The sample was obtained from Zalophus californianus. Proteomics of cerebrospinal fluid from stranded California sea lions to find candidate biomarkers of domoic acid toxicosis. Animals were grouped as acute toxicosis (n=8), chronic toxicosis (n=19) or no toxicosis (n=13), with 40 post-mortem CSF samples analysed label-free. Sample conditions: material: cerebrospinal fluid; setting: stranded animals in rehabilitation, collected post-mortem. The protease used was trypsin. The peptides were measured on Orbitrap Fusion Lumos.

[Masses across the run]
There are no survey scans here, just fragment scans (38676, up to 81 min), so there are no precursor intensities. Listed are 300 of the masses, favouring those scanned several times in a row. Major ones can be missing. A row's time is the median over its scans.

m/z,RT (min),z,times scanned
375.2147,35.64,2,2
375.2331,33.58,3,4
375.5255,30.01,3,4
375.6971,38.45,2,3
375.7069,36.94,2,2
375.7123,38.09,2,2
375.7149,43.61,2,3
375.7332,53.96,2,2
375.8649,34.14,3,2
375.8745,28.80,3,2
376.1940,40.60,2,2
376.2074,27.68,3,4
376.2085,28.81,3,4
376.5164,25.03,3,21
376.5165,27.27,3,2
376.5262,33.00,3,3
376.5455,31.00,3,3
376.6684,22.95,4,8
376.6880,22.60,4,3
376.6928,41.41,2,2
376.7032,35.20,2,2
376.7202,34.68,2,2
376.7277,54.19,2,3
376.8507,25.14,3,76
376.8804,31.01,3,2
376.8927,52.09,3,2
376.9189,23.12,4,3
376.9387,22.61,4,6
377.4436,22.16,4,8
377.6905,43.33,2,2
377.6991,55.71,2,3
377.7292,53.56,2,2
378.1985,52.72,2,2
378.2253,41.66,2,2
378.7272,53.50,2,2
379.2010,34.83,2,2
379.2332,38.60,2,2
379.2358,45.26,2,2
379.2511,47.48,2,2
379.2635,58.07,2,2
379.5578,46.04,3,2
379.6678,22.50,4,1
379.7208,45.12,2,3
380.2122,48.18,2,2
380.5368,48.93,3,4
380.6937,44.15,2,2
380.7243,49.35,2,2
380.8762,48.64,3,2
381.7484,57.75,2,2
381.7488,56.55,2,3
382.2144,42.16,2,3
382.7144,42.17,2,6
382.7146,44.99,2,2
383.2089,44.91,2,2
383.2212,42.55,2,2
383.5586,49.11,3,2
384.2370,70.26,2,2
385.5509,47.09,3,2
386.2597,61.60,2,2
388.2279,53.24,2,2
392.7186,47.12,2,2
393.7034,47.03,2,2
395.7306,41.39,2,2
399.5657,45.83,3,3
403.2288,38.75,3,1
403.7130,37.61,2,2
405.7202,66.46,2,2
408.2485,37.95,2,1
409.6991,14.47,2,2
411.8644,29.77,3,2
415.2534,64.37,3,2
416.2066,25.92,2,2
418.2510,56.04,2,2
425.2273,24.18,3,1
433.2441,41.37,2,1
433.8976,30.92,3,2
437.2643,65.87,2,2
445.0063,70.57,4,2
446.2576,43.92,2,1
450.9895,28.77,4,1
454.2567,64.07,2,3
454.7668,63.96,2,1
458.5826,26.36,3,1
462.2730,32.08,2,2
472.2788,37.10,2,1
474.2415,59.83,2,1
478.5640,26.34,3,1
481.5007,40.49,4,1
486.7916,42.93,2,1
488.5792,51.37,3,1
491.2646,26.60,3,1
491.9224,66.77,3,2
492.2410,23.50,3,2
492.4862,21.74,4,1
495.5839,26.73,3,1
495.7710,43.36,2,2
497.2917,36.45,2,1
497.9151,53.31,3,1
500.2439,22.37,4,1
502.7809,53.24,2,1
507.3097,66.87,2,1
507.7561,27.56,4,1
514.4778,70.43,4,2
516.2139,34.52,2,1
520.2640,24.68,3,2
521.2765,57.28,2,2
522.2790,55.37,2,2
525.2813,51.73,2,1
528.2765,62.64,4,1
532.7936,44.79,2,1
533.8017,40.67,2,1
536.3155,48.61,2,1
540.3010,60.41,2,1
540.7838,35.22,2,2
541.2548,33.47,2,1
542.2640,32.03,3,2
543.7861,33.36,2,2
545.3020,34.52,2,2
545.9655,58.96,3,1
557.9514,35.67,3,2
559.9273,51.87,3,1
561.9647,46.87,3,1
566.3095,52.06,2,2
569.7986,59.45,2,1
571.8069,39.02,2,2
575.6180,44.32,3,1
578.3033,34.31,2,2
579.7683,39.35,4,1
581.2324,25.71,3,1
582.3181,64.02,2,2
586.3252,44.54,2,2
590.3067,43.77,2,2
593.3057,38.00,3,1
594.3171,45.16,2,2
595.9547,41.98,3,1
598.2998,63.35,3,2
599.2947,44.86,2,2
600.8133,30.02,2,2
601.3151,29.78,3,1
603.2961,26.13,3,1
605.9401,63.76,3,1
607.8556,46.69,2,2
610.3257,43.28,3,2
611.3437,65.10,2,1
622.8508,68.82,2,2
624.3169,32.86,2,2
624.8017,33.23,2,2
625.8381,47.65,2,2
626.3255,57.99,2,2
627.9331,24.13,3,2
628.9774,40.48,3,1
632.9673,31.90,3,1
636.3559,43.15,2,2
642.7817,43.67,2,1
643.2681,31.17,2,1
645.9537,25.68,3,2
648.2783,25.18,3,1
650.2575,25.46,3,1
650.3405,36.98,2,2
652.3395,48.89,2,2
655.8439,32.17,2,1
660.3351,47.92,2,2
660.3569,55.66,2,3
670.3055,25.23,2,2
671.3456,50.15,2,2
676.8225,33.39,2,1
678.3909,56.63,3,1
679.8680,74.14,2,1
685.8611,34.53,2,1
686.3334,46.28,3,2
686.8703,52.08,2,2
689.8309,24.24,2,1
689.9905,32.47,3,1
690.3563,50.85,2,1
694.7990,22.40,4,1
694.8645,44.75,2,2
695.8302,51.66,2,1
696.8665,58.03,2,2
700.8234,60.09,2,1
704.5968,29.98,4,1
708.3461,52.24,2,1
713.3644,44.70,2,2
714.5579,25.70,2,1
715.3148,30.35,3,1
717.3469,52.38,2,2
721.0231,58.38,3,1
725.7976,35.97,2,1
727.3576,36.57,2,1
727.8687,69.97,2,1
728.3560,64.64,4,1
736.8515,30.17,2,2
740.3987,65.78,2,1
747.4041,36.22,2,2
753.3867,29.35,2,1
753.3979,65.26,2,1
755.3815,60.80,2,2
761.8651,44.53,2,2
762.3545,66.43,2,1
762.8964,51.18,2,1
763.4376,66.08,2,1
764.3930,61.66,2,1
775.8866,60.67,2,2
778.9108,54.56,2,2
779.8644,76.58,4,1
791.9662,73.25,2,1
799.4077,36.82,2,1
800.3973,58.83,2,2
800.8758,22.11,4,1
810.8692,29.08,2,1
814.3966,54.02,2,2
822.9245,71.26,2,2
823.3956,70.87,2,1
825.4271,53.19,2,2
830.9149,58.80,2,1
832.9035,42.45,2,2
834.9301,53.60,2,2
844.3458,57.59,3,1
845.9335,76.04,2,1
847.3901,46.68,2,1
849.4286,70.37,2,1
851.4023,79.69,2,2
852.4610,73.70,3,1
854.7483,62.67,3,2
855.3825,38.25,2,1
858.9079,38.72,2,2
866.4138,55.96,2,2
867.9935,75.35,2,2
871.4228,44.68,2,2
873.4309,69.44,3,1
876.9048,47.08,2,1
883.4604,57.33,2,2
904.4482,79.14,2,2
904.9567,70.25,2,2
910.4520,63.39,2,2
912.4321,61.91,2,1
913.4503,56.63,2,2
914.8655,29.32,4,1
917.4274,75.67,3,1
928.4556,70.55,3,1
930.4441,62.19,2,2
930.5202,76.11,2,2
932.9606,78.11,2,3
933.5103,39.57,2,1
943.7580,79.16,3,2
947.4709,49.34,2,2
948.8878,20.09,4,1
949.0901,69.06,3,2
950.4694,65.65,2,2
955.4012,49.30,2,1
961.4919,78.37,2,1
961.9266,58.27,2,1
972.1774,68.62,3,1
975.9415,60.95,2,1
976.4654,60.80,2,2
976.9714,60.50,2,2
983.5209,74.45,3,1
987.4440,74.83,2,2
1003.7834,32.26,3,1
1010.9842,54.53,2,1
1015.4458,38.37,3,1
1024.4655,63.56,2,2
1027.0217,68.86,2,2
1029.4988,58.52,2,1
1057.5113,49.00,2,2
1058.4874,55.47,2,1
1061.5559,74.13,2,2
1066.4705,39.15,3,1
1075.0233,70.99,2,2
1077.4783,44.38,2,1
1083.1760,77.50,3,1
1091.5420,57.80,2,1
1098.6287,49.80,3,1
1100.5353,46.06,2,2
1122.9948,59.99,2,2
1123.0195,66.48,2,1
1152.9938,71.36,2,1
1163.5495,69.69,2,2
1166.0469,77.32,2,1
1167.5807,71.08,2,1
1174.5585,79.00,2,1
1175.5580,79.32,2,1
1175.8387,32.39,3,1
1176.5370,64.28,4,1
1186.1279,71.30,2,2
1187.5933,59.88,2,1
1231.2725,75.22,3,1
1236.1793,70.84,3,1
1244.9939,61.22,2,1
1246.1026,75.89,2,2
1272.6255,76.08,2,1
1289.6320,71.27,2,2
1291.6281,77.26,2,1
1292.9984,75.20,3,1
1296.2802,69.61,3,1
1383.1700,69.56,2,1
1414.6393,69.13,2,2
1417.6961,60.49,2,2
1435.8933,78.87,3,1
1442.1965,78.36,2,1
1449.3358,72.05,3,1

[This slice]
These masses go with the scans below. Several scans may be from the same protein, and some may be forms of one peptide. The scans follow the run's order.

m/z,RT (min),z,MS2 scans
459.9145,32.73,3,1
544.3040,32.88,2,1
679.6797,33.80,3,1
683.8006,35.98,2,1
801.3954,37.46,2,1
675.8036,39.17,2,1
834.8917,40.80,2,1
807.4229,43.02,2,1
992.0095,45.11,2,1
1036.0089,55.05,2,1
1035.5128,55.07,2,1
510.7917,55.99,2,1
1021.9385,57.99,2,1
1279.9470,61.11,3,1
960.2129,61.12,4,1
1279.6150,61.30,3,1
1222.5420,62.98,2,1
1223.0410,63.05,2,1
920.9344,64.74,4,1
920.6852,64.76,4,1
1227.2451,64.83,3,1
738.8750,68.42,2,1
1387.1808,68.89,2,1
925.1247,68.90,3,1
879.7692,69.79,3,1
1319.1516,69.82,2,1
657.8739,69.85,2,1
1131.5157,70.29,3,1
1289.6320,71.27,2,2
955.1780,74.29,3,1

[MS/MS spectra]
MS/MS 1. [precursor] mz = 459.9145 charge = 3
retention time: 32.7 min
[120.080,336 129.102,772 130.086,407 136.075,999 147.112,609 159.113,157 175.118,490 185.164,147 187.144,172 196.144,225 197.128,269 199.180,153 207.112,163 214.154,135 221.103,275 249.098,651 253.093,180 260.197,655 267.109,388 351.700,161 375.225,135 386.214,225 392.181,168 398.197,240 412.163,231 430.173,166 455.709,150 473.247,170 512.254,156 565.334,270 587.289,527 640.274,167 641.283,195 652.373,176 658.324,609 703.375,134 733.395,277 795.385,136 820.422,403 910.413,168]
Matched peaks: y1 (175.118) | a2 (214.154) | b6-H2O++ (351.700) | y3 (386.214) | y7++ (398.197) | y8++ (455.709) | y4 (473.247) | y9++ (512.254) | b5-H2O (565.334) | y5 (587.289) | y6 (658.324) | b6-NH3 (703.375) | y7 (795.385) | y8 (910.413)
Rank 1: QLLIDHANSPNR (high)

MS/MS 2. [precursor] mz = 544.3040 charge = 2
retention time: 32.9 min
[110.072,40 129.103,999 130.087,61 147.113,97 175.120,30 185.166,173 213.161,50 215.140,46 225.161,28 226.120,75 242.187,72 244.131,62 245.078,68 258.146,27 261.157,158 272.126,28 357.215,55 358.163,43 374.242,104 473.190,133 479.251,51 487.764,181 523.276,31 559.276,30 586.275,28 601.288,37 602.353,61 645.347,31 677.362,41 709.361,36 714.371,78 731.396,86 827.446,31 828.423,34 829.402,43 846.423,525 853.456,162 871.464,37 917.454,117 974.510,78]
Matched peaks: y1-H2O (129.103) | y1-NH3 (130.087) | y1 (147.113) | b2-NH3 (225.161) | b2 (242.187) | y2-NH3 (244.131) | int. DE (245.078) | y2 (261.157) | b3 (357.215) | int. DEL (358.163) | y3 (374.242) | int. DELD (473.190) | y8-NH3++ (479.251) | y8++ (487.764) | y5 (602.353) | b6 (714.371) | y6 (731.396) | y7-NH3 (829.402) | y7 (846.423) | y8 (974.510)
Rank 1: LKDELDINK (high)

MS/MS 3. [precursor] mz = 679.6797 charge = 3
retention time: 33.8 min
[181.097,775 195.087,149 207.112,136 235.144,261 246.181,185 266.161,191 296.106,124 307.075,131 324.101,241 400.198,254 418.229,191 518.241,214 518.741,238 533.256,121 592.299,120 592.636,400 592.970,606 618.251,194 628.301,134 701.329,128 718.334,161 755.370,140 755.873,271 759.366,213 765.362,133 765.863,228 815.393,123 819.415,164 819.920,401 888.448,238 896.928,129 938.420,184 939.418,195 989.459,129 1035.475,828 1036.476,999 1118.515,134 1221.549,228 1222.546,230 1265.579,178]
Matched peaks: a2 (235.144) | y2 (246.181) | b3 (400.198) | y15+++ (592.299) | y13++ (755.370) | y14++ (819.415)
Rank 1: YVHKDETMRPSTAFQVK (low)
Further peaks fit a co-eluting peptide: YC(cam)PGYNADVGDK, charge 2, m/z 679.79; its peaks: b2 (324.101) | y4 (418.229) | y5 (533.256) | y7 (718.334) | y9 (938.420) | y10 (1035.475)

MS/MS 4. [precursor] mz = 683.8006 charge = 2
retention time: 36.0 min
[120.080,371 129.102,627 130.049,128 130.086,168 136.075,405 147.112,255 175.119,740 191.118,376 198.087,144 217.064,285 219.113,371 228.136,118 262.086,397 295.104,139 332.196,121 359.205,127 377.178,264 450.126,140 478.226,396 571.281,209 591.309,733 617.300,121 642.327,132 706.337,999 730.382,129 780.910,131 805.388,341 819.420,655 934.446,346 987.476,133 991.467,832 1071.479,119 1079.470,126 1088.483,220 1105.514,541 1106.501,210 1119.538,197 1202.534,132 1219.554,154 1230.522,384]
Matched peaks: y1 (175.119) | b2-CH4SO (198.087) | b2 (262.086) | y3 (377.178) | y4 (478.226) | y5 (591.309) | y6 (706.337) | y7 (819.420) | y8 (934.446) | y9 (991.467) | y10-NH3 (1088.483) | y10 (1105.514) | y11-NH3 (1202.534) | y11 (1219.554)
Rank 1: M(ox)NNGDIDLTSDR (high)

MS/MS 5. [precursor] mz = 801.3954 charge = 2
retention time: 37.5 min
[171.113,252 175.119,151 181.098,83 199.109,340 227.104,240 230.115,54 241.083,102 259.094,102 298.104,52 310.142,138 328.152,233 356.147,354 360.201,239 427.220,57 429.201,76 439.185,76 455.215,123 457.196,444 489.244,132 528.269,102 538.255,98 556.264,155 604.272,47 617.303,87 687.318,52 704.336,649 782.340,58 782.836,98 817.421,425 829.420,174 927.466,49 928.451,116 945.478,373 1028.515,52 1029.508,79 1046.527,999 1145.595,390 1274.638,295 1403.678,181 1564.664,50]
Matched peaks: a2 (171.113) | y1 (175.119) | b2-H2O (181.098) | b2 (199.109) | int. PE (227.104) | int. TQ (230.115) | int. EE-H2O (241.083) | int. EE (259.094) | b3-H2O (310.142) | b3 (328.152) | int. PEE (356.147) | y3 (360.201) | a4 (429.201) | b4-H2O (439.185) | int. PEEV (455.215) | b4 (457.196) | y4 (489.244) | a5 (528.269) | b5-H2O (538.255) | b5 (556.264) | y5 (617.303) | y6 (704.336) | y7 (817.421) | y8-H2O (927.466) | y8-NH3 (928.451) | y8 (945.478) | y9-H2O (1028.515) | y9-NH3 (1029.508) | y9 (1046.527) | y10 (1145.595) | y11 (1274.638) | y12 (1403.678)
Rank 1: TPEEVTQISQEGQR (high)

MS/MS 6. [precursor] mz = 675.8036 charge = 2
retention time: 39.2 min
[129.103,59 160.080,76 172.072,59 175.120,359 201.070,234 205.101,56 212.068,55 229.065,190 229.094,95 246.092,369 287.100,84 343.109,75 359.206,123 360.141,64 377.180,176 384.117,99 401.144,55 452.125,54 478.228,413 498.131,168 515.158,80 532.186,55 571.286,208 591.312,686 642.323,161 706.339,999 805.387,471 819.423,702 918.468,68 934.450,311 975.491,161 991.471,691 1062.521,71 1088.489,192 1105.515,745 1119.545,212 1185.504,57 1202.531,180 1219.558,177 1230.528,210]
Compared with scan 4, this peptide measures about 15.99 Da lighter. The peaks in common include that scan's y4, y5, y6, y7, y8, y9, y10 and y11. Moved by the same mass: that scan's b2 to 246.092.
Matched peaks: int. NG (172.072) | y1 (175.120) | b2-NH3 (229.065) | int. NN (229.094) | b2 (246.092) | int. NGD (287.100) | b3-NH3 (343.109) | y3 (377.180) | int. NNGD (401.144) | y4 (478.228) | b5-NH3 (515.158) | b5 (532.186) | y5 (591.312) | y6 (706.339) | y7 (819.423) | y8 (934.450) | y9 (991.471) | y10-NH3 (1088.489) | y10 (1105.515) | y11-NH3 (1202.531) | y11 (1219.558)
Rank 1: MNNGDIDLTSDR (high)

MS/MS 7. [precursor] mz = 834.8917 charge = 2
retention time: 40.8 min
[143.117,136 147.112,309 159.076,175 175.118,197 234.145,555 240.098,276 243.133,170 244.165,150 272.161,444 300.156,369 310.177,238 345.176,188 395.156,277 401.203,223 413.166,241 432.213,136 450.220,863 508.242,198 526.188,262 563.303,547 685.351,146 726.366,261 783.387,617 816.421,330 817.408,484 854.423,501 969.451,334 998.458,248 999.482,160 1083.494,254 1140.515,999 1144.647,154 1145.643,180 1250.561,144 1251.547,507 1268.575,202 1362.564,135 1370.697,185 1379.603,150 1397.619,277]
Matched peaks: y1 (147.112) | b2 (159.076) | y2 (234.145) | int. IE (243.133) | a3 (244.165) | b3 (272.161) | int. GIE (300.156) | y3-H2O (345.176) | b4 (401.203) | y4-H2O (432.213) | y4 (450.220) | y5 (563.303) | y6 (726.366) | y7 (783.387) | y8 (854.423) | y9 (969.451) | y10 (1083.494) | y11 (1140.515) | y12-H2O (1250.561) | y12-NH3 (1251.547) | y12 (1268.575) | y13-H2O (1379.603) | y13 (1397.619)
Rank 1: TGIEQGNDAGYLSESK (high)

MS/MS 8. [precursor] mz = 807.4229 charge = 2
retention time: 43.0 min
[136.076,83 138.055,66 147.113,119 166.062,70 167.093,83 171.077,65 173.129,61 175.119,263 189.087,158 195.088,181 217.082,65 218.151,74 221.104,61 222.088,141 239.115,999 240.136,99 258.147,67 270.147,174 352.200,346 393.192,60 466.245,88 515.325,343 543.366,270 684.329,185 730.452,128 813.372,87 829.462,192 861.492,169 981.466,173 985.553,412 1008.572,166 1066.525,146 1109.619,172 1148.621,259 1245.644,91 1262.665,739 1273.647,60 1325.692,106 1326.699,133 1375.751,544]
Matched peaks: immonium Y (136.076) | y1 (175.119) | b2-H2O (221.104) | b2 (239.115) | b3 (352.200) | b4 (466.245) | y5 (543.366) | y8 (829.462) | y10 (985.553) | y11 (1148.621) | y12-NH3 (1245.644) | y12 (1262.665) | y13 (1375.751)
Rank 1: THINYGVNGDVAVVR (high)
Further peaks fit a co-eluting peptide: STVSETFMSKPSIAK, charge 2, m/z 806.92; its peaks: y1 (147.113) | b2 (189.087) | y2 (218.151) | y5 (515.325) | y7 (730.452) | y8 (861.492) | y10 (1109.619) | y12 (1325.692)

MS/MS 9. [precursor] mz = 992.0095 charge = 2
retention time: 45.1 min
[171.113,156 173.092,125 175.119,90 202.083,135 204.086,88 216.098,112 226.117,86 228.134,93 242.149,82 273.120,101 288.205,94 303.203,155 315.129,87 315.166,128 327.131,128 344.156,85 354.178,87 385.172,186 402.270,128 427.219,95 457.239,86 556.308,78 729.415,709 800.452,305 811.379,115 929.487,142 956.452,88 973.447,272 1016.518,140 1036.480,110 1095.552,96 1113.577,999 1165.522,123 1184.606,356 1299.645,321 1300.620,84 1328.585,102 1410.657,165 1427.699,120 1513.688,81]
Matched peaks: b2 (171.113) | int. NS (202.083) | int. IN (228.134) | int. NSA (273.120) | y3 (303.203) | int. AQD (315.129) | int. INS (315.166) | int. APSE (385.172) | y4 (402.270) | int. PTEV (427.219) | b6 (556.308) | y7 (729.415) | y8 (800.452) | y9 (929.487) | y10 (1016.518) | y11 (1113.577) | y12 (1184.606) | y13 (1299.645) | y14-NH3 (1410.657) | y14 (1427.699)
Rank 1: AVINSAQDAPSEAPTEVGVK (high)

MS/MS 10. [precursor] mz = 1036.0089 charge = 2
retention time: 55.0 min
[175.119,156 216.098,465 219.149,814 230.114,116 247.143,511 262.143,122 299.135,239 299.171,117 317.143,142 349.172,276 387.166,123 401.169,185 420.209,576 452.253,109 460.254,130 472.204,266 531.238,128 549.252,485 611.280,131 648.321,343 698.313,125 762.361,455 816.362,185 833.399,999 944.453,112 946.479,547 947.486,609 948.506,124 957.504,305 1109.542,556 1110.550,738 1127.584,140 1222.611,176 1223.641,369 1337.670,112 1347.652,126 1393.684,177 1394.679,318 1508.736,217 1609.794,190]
Matched peaks: int. SQ (216.098) | a2 (219.149) | int. QT (230.114) | b2 (247.143) | y2 (262.143) | int. SQT-H2O (299.135) | int. IAN (299.171) | int. SQT (317.143) | y3 (349.172) | y4 (420.209) | y5-H2O (531.238) | y5 (549.252) | y6 (648.321) | y7 (762.361) | y8-NH3 (816.362) | y8 (833.399) | b9-H2O (944.453) | y9 (946.479) | y9 M+1 (947.486) | y10 (1109.542) | y10 M+1 (1110.550) | y11 (1222.611) | y12 (1337.670) | y13 (1394.679) | y14 (1508.736) | y15 (1609.794)
Rank 1: FVSQTNGN(deam)LYIANVEASDK (medium) / FVSQTN(deam)GNLYIANVEASDK (very low)

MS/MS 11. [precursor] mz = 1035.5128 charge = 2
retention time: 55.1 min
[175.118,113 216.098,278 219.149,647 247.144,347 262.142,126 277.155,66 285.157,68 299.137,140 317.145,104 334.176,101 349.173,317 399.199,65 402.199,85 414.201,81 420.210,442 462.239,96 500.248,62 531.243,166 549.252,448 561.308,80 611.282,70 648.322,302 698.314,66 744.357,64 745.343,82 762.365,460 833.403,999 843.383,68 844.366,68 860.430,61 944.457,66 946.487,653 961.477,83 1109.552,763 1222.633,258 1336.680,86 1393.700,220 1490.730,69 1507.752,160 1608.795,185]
Matched peaks: int. SQ (216.098) | a2 (219.149) | b2 (247.144) | y2 (262.142) | int. LY (277.155) | int. GNL (285.157) | int. SQT-H2O (299.137) | int. SQT (317.145) | b3 (334.176) | y3 (349.173) | int. NGNL (399.199) | y4-H2O (402.199) | int. ANVE (414.201) | y4 (420.210) | b4 (462.239) | y5-H2O (531.243) | y5 (549.252) | y6 (648.322) | y7-H2O (744.357) | y7-NH3 (745.343) | y7 (762.365) | y8 (833.403) | b9-NH3 (944.457) | y9 (946.487) | b9 (961.477) | y10 (1109.552) | y11 (1222.633) | y12 (1336.680) | y13 (1393.700) | y14-NH3 (1490.730) | y14 (1507.752) | y15 (1608.795)
Rank 1: FVSQTNGNLYIANVEASDK (high)

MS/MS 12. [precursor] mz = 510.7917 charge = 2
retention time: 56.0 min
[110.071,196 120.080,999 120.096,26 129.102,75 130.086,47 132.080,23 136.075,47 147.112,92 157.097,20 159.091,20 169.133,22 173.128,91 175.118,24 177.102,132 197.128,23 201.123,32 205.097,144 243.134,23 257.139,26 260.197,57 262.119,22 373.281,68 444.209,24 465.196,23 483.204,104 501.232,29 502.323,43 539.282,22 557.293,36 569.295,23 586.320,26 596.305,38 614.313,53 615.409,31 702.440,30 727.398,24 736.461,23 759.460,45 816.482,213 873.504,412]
Matched peaks: immonium F (120.080) | y1-H2O (129.102) | y1-NH3 (130.086) | y1 (147.112) | int. SL-CO (173.128) | a2 (177.102) | int. SL (201.123) | b2 (205.097) | int. LE (243.134) | y2 (260.197) | b3 (262.119) | y3 (373.281) | y4 (502.323) | y5 (615.409) | y6 (702.440) | y7 (759.460) | y8 (816.482) | y9 (873.504)
Rank 1: FGGGSLELLK (high)

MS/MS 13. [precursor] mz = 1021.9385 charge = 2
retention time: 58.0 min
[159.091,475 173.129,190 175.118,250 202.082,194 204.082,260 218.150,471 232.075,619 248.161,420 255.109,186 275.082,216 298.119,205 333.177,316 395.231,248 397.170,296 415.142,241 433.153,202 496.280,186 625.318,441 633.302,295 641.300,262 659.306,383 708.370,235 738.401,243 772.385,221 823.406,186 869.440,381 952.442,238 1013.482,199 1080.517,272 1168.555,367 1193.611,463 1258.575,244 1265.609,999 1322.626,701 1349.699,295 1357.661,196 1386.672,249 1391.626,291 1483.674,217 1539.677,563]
Matched peaks: int. NS (202.082) | a2 (204.082) | b2 (232.075) | y2 (248.161) | int. C(cam)N (275.082) | y3 (395.231) | int. PPSD (397.170) | b4-H2O (415.142) | b4 (433.153) | y4 (496.280) | y5 (625.318) | y11++ (633.302) | int. PPSDMI (641.300) | y6 (738.401) | y7 (869.440) | y10 (1168.555) | y11 (1265.609) | y12 (1322.626) | y14 (1539.677)
Rank 1: AC(cam)NSAGC(cam)GPPSDMIETFTK (high)

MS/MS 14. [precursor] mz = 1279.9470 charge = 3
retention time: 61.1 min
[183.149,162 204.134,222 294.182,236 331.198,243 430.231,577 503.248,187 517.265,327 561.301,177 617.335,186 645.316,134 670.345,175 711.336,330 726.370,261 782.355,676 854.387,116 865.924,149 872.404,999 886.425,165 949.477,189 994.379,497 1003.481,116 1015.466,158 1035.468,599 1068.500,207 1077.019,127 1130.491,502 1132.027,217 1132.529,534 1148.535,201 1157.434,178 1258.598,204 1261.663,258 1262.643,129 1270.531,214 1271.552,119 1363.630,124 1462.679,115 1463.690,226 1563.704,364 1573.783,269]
Matched peaks: y2 (204.134) | y4 (430.231) | y5 (517.265) | b6 (670.345) | y8-H2O (854.387) | y8 (872.404) | b8 (886.425) | b18++ (1003.481) | b9 (1015.466) | y9 (1035.468) | b10 (1130.491) | b20++ (1132.027) | b20++ M+1 (1132.529) | b11 (1258.598) | y12 (1363.630) | b13 (1462.679) | b13 M+1 (1463.690) | y14 (1573.783)
Rank 1: RYGHGVSEEDKGFGPIFEEQPINTIYPEESPEGK with an M+2 precursor (fairly high)

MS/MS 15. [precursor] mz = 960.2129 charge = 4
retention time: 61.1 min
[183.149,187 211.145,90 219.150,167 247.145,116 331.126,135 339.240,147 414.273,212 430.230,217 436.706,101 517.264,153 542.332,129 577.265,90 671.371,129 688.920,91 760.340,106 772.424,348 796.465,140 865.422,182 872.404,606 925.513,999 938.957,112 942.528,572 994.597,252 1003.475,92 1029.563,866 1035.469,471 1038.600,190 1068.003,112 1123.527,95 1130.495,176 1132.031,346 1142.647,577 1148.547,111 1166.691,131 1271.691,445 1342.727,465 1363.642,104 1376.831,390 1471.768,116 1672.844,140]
Matched peaks: y4 (430.230) | y8++ (436.706) | y5 (517.264) | b16++ (865.422) | y8 (872.404) | b17++ (938.957) | b18++ (1003.475) | y9 (1035.469) | b19++ (1068.003) | b20-NH3++ (1123.527) | b10 (1130.495) | b20++ (1132.031) | y10 (1148.547) | y12 (1363.642)
Rank 1: RYGHGVSEEDKGFGPIFEEQPINTIYPEESPEGK with an M+2 precursor (fairly high)

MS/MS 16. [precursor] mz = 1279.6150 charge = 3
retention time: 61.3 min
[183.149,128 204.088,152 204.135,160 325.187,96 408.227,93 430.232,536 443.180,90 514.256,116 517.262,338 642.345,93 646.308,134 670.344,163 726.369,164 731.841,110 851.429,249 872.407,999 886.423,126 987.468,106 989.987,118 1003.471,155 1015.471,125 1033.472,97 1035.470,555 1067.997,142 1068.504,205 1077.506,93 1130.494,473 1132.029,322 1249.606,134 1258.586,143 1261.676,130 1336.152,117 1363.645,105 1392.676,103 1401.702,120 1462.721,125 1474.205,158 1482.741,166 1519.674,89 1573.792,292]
Matched peaks: y2 (204.135) | int. PIN (325.187) | y4 (430.232) | int. PEES (443.180) | b4 (514.256) | y5 (517.262) | y6 (646.308) | b6 (670.344) | b13++ (731.841) | y15++ (851.429) | y8 (872.407) | b8 (886.423) | a9 (987.468) | b18++ (1003.471) | b9 (1015.471) | y9 (1035.470) | b19++ (1067.997) | b19++ M+1 (1068.504) | b10 (1130.494) | b20++ (1132.029) | y11 (1249.606) | b11 (1258.586) | b24-NH3++ (1336.152) | y12 (1363.645) | b25-NH3++ (1392.676) | b26-NH3++ (1474.205) | b26++ (1482.741) | y14 (1573.792)
Rank 1: RYGHGVSEEDKGFGPIFEEQPINTIYPEESPEGK with an M+1 precursor (high)

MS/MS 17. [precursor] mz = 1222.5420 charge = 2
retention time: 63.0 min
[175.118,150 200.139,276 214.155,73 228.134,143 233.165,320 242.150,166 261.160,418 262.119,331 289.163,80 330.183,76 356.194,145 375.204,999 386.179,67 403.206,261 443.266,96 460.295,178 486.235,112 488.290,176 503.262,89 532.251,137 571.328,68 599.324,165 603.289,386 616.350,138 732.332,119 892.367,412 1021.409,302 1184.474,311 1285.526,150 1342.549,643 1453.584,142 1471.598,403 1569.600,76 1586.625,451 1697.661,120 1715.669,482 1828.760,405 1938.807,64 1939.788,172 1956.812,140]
Matched peaks: y1 (175.118) | int. IQ-CO (214.155) | a2 (233.165) | int. IQ (242.150) | b2 (261.160) | int. FN (262.119) | y2 (289.163) | int. NIQ (356.194) | b3 (375.204) | y3-NH3 (386.179) | y3 (403.206) | a4 (460.295) | b4 (488.290) | int. FNIQ (503.262) | y4 (532.251) | b5-NH3 (599.324) | y5 (603.289) | b5 (616.350) | y6 (732.332) | y7 (892.367) | y8 (1021.409) | y9 (1184.474) | y10 (1285.526) | y11 (1342.549) | y12-H2O (1453.584) | y12 (1471.598) | y13-NH3 (1569.600) | y13 (1586.625) | y14-H2O (1697.661) | y14 (1715.669) | y15 (1828.760) | y16-H2O (1938.807) | y16-NH3 (1939.788) | y16 (1956.812)
Rank 1: IFNIQLEDEGTYEC(cam)EAENNR (high)

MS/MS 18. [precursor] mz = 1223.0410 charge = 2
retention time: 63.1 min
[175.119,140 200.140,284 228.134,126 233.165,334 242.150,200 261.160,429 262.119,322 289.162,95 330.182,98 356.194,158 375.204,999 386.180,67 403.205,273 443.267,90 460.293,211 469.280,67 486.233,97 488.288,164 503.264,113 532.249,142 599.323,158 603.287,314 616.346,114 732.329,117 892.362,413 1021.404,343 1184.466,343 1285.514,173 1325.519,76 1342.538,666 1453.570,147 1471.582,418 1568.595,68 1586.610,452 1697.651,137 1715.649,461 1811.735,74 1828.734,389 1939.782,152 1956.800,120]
Matched peaks: y1 (175.119) | int. NI-CO (200.140) | int. NI (228.134) | a2 (233.165) | int. IQ (242.150) | b2 (261.160) | int. FN (262.119) | y2 (289.162) | int. NIQ (356.194) | b3 (375.204) | y3-NH3 (386.180) | y3 (403.205) | a4 (460.293) | int. NIQL (469.280) | b4 (488.288) | int. FNIQ (503.264) | y4 (532.249) | b5-NH3 (599.323) | y5 (603.287) | b5 (616.346) | y6 (732.329) | y7 (892.362) | y8 (1021.404) | y9 (1184.466) | y10 (1285.514) | y11-NH3 (1325.519) | y11 (1342.538) | y12-H2O (1453.570) | y12 (1471.582) | y13-H2O (1568.595) | y13 (1586.610) | y14-H2O (1697.651) | y14 (1715.649) | y15 (1828.734) | y16-NH3 (1939.782) | y16 (1956.800)
Rank 1: IFNIQLEDEGTYEC(cam)EAENNR with an M+1 precursor (high)

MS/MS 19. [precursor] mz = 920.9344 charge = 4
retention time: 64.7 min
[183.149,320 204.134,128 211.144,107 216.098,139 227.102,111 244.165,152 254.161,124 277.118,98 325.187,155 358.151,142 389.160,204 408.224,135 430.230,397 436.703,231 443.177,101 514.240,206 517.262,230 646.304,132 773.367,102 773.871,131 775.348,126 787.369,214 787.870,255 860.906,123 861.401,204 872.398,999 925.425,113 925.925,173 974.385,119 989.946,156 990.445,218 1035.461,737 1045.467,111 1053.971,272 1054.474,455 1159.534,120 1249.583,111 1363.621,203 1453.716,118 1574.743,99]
Matched peaks: int. PI-CO (183.149) | y2 (204.134) | int. PI (211.144) | int. NT (216.098) | int. PE (227.102) | int. FE (277.118) | int. PIN (325.187) | b3 (358.151) | y4 (430.230) | y8++ (436.703) | int. PEES (443.177) | b5 (514.240) | y5 (517.262) | y6 (646.304) | y7 (775.348) | b15++ (787.369) | b15++ M+1 (787.870) | b16++ (860.906) | b16++ M+1 (861.401) | y8 (872.398) | b17++ (925.425) | b17++ M+1 (925.925) | b9 (974.385) | b18++ (989.946) | b18++ M+1 (990.445) | y9 (1035.461) | b19-NH3++ (1045.467) | b19++ (1053.971) | b19++ M+1 (1054.474) | b31+++ (1159.534) | y28-H2O++ (1574.743)
Rank 1: YGHGVSEEDKGFGPIFEEQPINTIYPEESPEGK with an M+1 precursor (low) / YGHGVSEEDKGFGPIFEEQPIN(deam)TIYPEESPEGK (very low)

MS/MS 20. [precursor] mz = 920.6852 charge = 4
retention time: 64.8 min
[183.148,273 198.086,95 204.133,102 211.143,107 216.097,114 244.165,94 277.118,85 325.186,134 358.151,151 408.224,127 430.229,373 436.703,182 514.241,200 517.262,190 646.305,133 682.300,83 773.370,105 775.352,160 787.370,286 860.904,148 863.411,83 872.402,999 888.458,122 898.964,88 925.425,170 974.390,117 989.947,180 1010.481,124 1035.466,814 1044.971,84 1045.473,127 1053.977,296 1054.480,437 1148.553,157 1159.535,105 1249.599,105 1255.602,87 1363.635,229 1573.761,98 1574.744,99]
Matched peaks: int. PI-CO (183.148) | int. NT-H2O (198.086) | y2 (204.133) | int. PI (211.143) | int. NT (216.097) | int. FE (277.118) | int. PIN (325.186) | b3 (358.151) | y4 (430.229) | y8++ (436.703) | b5 (514.241) | y5 (517.262) | y6 (646.305) | b13++ (682.300) | y7 (775.352) | b15++ (787.370) | b16++ (860.904) | y8 (872.402) | b17++ (925.425) | b9 (974.390) | b18++ (989.947) | y9 (1035.466) | b19-H2O++ (1044.971) | b19-H2O++ M+1 (1045.473) | b19++ (1053.977) | b19++ M+1 (1054.480) | y10 (1148.553) | b31+++ (1159.535) | y11 (1249.599) | y12 (1363.635) | y28-H2O++ (1574.744)
Rank 1: YGHGVSEEDKGFGPIFEEQPINTIYPEESPEGK (high)

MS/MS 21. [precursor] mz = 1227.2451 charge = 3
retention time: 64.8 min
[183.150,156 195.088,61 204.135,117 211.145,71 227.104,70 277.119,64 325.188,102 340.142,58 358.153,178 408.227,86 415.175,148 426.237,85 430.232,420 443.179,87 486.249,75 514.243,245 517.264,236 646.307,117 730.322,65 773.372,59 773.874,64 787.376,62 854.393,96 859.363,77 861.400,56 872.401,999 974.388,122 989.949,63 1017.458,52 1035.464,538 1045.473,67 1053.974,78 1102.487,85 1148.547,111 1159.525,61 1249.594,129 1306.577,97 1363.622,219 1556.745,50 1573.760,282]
The same neutral mass as scan 20, in a different charge state and at about the same time. Shared peaks include that scan's y2, y4, y5, y6, y8, y9, y10 and y11.
Matched peaks: int. PI-CO (183.150) | int. GH (195.088) | y2 (204.135) | int. PI (211.145) | int. PE (227.104) | int. FE (277.119) | int. PIN (325.188) | b3-H2O (340.142) | b3 (358.153) | b4 (415.175) | int. PINT (426.237) | y4 (430.232) | int. PEES (443.179) | a5 (486.249) | b5 (514.243) | y5 (517.264) | y6 (646.307) | b7 (730.322) | b15++ (787.376) | y8-H2O (854.393) | b8 (859.363) | y8 (872.401) | b9 (974.388) | b18++ (989.949) | y9-H2O (1017.458) | y9 (1035.464) | b19-NH3++ (1045.473) | b19++ (1053.974) | b10 (1102.487) | y10 (1148.547) | y11 (1249.594) | b12 (1306.577) | y14-NH3 (1556.745)
Rank 1: YGHGVSEEDKGFGPIFEEQPINTIYPEESPEGK (high)

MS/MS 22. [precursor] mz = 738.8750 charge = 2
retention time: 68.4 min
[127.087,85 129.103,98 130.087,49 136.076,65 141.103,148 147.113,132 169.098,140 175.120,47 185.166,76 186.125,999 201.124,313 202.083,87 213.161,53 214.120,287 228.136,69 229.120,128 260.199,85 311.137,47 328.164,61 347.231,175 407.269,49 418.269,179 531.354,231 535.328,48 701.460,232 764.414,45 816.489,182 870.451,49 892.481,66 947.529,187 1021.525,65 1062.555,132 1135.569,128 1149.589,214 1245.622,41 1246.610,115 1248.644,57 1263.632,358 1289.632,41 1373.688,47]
Matched peaks: y1-H2O (129.103) | y1-NH3 (130.087) | y1 (147.113) | a2 (186.125) | int. SL (201.124) | int. NS (202.083) | b2 (214.120) | y2 (260.199) | b3-NH3 (311.137) | b3 (328.164) | y3 (347.231) | y4 (418.269) | y5 (531.354) | y7 (701.460) | y8 (816.489) | y9 (947.529) | y10 (1062.555) | y11 (1149.589) | y12-H2O (1245.622) | y12-NH3 (1246.610) | y12 (1263.632)
Rank 1: NVNSDMDGILASLK (high)

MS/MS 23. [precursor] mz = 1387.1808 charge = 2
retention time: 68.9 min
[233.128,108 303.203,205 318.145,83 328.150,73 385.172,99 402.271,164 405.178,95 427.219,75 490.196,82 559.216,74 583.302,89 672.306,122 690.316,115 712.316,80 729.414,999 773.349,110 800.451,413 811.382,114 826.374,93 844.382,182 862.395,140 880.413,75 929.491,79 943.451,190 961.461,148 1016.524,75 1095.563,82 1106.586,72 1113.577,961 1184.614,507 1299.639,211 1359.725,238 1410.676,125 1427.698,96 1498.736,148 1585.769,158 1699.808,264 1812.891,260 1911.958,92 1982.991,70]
Against scan 9, the neutral mass is about 790.34 Da heavier. The peaks in common include that scan's y7, y8, y9, y10, y11, y12, y13 and y14. Moved by the same mass: scan 9's b2 to 961.461 (b10 here).
Matched peaks: y3 (303.203) | int. GPY (318.145) | int. PTE (328.150) | int. APSE (385.172) | y4 (402.271) | int. GPYS (405.178) | int. PTEV (427.219) | b5 (490.196) | b6-H2O (559.216) | b7 (690.316) | y7 (729.414) | b8-H2O (773.349) | y8 (800.451) | b9-H2O (844.382) | b9 (862.395) | y9 (929.491) | b10-H2O (943.451) | b10 (961.461) | y10 (1016.524) | y11-H2O (1095.563) | y11 (1113.577) | y12 (1184.614) | y13 (1299.639) | y14-NH3 (1410.676) | y14 (1427.698) | y15 (1498.736) | y16 (1585.769) | y17 (1699.808) | y18 (1812.891) | y19 (1911.958) | y20 (1982.991)
Rank 1: GDGPYSLTAVINSAQDAPSEAPTEVGVK (high)

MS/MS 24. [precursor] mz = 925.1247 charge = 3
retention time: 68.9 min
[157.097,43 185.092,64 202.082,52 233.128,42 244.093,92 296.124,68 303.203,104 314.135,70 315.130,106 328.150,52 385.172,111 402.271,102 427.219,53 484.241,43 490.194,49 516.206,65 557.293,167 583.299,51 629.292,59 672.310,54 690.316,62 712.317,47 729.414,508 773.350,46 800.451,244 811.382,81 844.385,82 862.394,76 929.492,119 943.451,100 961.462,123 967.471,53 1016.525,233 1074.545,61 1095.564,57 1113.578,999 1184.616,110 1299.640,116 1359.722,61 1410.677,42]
The same neutral mass as scan 23, in a different charge state and at about the same time. Recurring here: scan 23's y4, y7, y8, y9, y10, y11, y12 and y13.
Matched peaks: int. VG (157.097) | int. PS (185.092) | a3 (202.082) | int. QD (244.093) | int. PSE-H2O (296.124) | y3 (303.203) | int. PSE (314.135) | int. AQD (315.130) | int. PTE (328.150) | int. APSE (385.172) | y4 (402.271) | int. PTEV (427.219) | int. PTEVG (484.241) | b5 (490.194) | y11++ (557.293) | b7 (690.316) | y7 (729.414) | b8-H2O (773.350) | y8 (800.451) | b9-H2O (844.385) | b9 (862.394) | y9 (929.492) | b10-H2O (943.451) | b10 (961.462) | y10 (1016.525) | b11 (1074.545) | y11-H2O (1095.564) | y11 (1113.578) | y12 (1184.616) | y13 (1299.640) | y14-NH3 (1410.677)
Rank 1: GDGPYSLTAVINSAQDAPSEAPTEVGVK (high)

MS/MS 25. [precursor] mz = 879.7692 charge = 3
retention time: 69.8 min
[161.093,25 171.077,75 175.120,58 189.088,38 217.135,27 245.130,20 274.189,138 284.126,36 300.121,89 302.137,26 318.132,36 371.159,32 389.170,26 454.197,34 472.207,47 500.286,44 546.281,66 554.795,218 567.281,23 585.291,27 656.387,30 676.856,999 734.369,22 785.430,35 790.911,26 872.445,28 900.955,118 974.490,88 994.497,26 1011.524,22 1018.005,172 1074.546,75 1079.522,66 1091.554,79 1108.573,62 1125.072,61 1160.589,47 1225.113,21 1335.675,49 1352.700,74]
Matched peaks: a2 (161.093) | b2-H2O (171.077) | y1 (175.120) | b2 (189.088) | int. PF-CO (217.135) | int. PF (245.130) | y2 (274.189) | int. TEA-H2O (284.126) | b3-H2O (300.121) | int. TEA (302.137) | b3 (318.132) | b4-H2O (371.159) | b4 (389.170) | b5-H2O (472.207) | y4 (500.286) | y9-NH3++ (546.281) | y9++ (554.795) | b6-H2O (585.291) | y5 (656.387) | y11++ (676.856) | y12++ (734.369) | y6 (785.430) | y13++ (790.911) | y14++ (872.445) | y15++ (900.955) | y16++ (974.490) | y8-NH3 (994.497) | y8 (1011.524) | y17++ (1018.005) | y18++ (1074.546) | y9-NH3 (1091.554) | y9 (1108.573) | y19++ (1125.072) | y20++ (1160.589) | y21++ (1225.113) | y11-NH3 (1335.675) | y11 (1352.700)
Rank 1: STEATLSFGYLDPFPPEERPEVR (high)

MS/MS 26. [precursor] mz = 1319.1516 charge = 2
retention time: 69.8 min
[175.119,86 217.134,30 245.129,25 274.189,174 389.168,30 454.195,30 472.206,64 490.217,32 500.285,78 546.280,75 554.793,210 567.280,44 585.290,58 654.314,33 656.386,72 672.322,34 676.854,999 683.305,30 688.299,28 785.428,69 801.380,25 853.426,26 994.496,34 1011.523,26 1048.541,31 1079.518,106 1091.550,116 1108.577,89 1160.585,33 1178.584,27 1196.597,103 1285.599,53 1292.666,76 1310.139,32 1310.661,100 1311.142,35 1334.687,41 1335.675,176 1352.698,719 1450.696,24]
Same neutral mass as scan 25, at another charge and at about the same time. Shared peaks include scan 25's y4, y5, y6, y8, y9, y11, y11++ and y20++.
Matched peaks: y1 (175.119) | int. PF-CO (217.134) | int. PF (245.129) | y2 (274.189) | b4 (389.168) | b5-H2O (472.206) | b5 (490.217) | y4 (500.285) | b6-H2O (585.290) | y5 (656.386) | b7-H2O (672.322) | y11++ (676.854) | y6 (785.428) | y8-NH3 (994.496) | y8 (1011.523) | y9-NH3 (1091.550) | y9 (1108.577) | y20++ (1160.585) | b12 (1285.599) | precursor-H2O++ (1310.139) | y11-H2O (1334.687) | y11-NH3 (1335.675) | y11 (1352.698) | y12-NH3 (1450.696)
Rank 1: STEATLSFGYLDPFPPEERPEVR (high)

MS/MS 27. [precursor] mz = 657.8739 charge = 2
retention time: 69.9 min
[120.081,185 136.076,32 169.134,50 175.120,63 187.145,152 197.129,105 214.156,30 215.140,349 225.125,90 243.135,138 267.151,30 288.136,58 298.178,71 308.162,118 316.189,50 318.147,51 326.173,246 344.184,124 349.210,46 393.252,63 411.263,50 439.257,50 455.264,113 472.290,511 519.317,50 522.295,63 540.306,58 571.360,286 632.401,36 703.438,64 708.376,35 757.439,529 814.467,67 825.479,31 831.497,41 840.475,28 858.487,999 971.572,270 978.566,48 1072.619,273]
Matched peaks: int. VP-CO (169.134) | y1 (175.120) | int. VP (197.129) | a2 (215.140) | b2-H2O (225.125) | b2 (243.135) | int. TW (288.136) | int. PLS (298.178) | a3 (316.189) | b3-H2O (326.173) | b3 (344.184) | b4-H2O (439.257) | y4-NH3 (455.264) | y4 (472.290) | b5-H2O (540.306) | y5 (571.360) | y6 (757.439) | y7-H2O (840.475) | y7 (858.487) | y8 (971.572) | y9 (1072.619)
Rank 1: ELTITWVPLSR (high)
Further peaks fit a co-eluting peptide: TSFFQALGITTK, charge 2, m/z 657.36; its peaks: y3 (349.210) | y5 (519.317) | y6 (632.401) | y7 (703.438) | y8 (831.497) | y9 (978.566)

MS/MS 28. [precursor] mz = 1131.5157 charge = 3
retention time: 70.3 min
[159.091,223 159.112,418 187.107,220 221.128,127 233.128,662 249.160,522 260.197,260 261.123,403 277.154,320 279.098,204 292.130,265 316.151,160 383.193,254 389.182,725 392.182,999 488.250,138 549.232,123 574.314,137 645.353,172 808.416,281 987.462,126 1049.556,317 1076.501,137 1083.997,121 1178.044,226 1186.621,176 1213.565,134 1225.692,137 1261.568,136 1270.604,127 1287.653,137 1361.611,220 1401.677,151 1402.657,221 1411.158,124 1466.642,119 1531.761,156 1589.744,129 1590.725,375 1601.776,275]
Matched peaks: a2 (249.160) | y2 (260.197) | b2 (277.154) | int. DVT (316.151) | b3 (392.182) | y9-NH3++ (488.250) | y5 (574.314) | y6 (645.353) | y7 (808.416) | y10 (1049.556) | y11 (1186.621) | y23-NH3++ (1261.568) | y12 (1287.653) | y13 (1401.677) | y15 (1601.776)
Rank 1: LYDVTFDNAGMYQC(cam)IAENTHGAIYANAELK (fairly high)

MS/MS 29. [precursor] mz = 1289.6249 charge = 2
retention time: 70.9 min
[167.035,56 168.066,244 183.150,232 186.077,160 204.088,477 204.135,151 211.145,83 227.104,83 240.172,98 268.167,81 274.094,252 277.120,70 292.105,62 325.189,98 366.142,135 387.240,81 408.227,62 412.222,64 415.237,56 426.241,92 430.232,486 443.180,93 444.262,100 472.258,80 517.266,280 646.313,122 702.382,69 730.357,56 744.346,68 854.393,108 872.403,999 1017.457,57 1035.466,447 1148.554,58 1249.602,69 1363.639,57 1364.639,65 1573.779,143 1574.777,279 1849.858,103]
Against scan 20, this peptide measures about 1101.48 Da lighter. Shared peaks include scan 20's y4, y5, y6, y8, y9, y10, y11 and y12.
Matched peaks: int. PI-CO (183.150) | y2 (204.135) | int. PI (211.145) | int. PE (227.104) | int. GPI (268.167) | int. FE (277.120) | int. PIN (325.189) | y4-H2O (412.222) | int. FGPI (415.237) | y4 (430.232) | int. PEES (443.180) | a5 (444.262) | b5 (472.258) | y5 (517.266) | y6 (646.313) | int. PINTIY (702.382) | b7-H2O (730.357) | y8-H2O (854.393) | y8 (872.403) | y9-H2O (1017.457) | y9 (1035.466) | y10 (1148.554) | y11 (1249.602) | y12 (1363.639) | y12 M+1 (1364.639) | y14 (1573.779)
Rank 1: GFGPIFEEQPINTIYPEESPEGK (high)

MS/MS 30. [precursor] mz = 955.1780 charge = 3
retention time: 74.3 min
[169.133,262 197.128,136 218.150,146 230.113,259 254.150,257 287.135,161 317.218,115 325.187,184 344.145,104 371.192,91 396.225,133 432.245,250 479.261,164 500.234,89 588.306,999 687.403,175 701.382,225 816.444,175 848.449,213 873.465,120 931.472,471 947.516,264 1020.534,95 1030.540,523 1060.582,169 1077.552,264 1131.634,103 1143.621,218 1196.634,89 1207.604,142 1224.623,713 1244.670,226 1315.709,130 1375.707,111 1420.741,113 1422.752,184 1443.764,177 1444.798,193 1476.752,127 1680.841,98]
Matched peaks: int. PV-CO (169.133) | int. PV (197.128) | y2 (218.150) | int. PVG (254.150) | y3 (317.218) | int. PVGA (325.187) | int. VDE (344.145) | int. VGVD (371.192) | int. PVGAA (396.225) | y4 (432.245) | y7 (687.403) | y8 (816.444) | b8 (873.465) | y9 (931.472) | b9 (1020.534) | y10 (1030.540) | b10 (1077.552) | y11 (1143.621) | a11 (1196.634) | b11-NH3 (1207.604) | b11 (1224.623) | y12 (1244.670) | y13 (1315.709) | b13 (1420.741) | y15 (1443.764)
Rank 1: KLDSLTTNFGFPVGAATLVDEVGVDVAK (high)
Further peaks fit a co-eluting peptide: TQGFTEDAIVFLPQTDK, charge 2, m/z 955.48; its peaks: b2 (230.113) | b3 (287.135) | y6 (701.382) | y7 (848.449) | y8 (947.516) | y10 (1131.634) | y12 (1375.707) | y13 (1476.752) | y15 (1680.841)

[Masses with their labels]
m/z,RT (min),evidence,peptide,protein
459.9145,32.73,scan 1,QLLIDHANSPNR,HADHA
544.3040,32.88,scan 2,LKDELDINK,BCAP31
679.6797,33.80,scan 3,YVHKDETMRPSTAFQVK (uncertain),"CNTN1, if the peptide is right"
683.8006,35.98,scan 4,M(ox)NNGDIDLTSDR,CNTN1
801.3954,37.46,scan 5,TPEEVTQISQEGQR,HADHA
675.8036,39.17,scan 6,MNNGDIDLTSDR,CNTN1
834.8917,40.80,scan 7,TGIEQGNDAGYLSESK,HADHA
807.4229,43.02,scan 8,THINYGVNGDVAVVR,HADHA
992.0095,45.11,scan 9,AVINSAQDAPSEAPTEVGVK,CNTN1
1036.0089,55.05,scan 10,FVSQTNGN(deam)LYIANVEASDK (site uncertain),CNTN1
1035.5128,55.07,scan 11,FVSQTNGNLYIANVEASDK,CNTN1
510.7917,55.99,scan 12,FGGGSLELLK,HADHA
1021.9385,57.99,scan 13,AC(cam)NSAGC(cam)GPPSDMIETFTK,CNTN1
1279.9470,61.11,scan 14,RYGHGVSEEDKGFGPIFEEQPINTIYPEESPEGK with an M+2 precursor,CNTN1
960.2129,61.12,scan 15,RYGHGVSEEDKGFGPIFEEQPINTIYPEESPEGK with an M+2 precursor,CNTN1
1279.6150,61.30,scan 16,RYGHGVSEEDKGFGPIFEEQPINTIYPEESPEGK with an M+1 precursor,CNTN1
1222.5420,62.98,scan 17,IFNIQLEDEGTYEC(cam)EAENNR,CNTN1
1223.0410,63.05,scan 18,IFNIQLEDEGTYEC(cam)EAENNR with an M+1 precursor,CNTN1
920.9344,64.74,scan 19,YGHGVSEEDKGFGPIFEEQPINTIYPEESPEGK with an M+1 precursor (only a guess),"CNTN1, if the peptide is right"
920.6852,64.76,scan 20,YGHGVSEEDKGFGPIFEEQPINTIYPEESPEGK,CNTN1
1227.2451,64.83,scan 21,YGHGVSEEDKGFGPIFEEQPINTIYPEESPEGK,CNTN1
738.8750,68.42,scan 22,NVNSDMDGILASLK,HADHA
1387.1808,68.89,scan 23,GDGPYSLTAVINSAQDAPSEAPTEVGVK,CNTN1
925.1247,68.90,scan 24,GDGPYSLTAVINSAQDAPSEAPTEVGVK,CNTN1
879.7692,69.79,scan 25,STEATLSFGYLDPFPPEERPEVR,CNTN1
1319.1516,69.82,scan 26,STEATLSFGYLDPFPPEERPEVR,CNTN1
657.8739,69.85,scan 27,ELTITWVPLSR,CNTN1
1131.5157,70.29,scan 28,LYDVTFDNAGMYQC(cam)IAENTHGAIYANAELK,CNTN1
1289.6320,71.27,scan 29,GFGPIFEEQPINTIYPEESPEGK,CNTN1
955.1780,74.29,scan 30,KLDSLTTNFGFPVGAATLVDEVGVDVAK,HADHA

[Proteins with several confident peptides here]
- Scans 1, 5, 7, 8, 12, 22 and 30: 7 peptides of Trifunctional enzyme subunit alpha, mitochondrial (HADHA, A0A6J2FJ05). These scans cover residues 39-53, 112-125, 310-325, 570-597, 611-620, 647-660 and 748-759 of its 763 residues.
- Scans 4, 6, 9, 10, 11, 13, 14, 15, 16, 17, 18, 20, 21, 23, 24, 25, 26, 27, 28 and 29: 12 peptides of Contactin-1 (CNTN1, A0A6J2D2P5). These scans cover residues 27-60, 79-90, 125-147, 188-206, 297-316, 378-407, 722-732, 791-818 and 883-901 of its 1018 residues. Scans 3 and 19 may belong here too.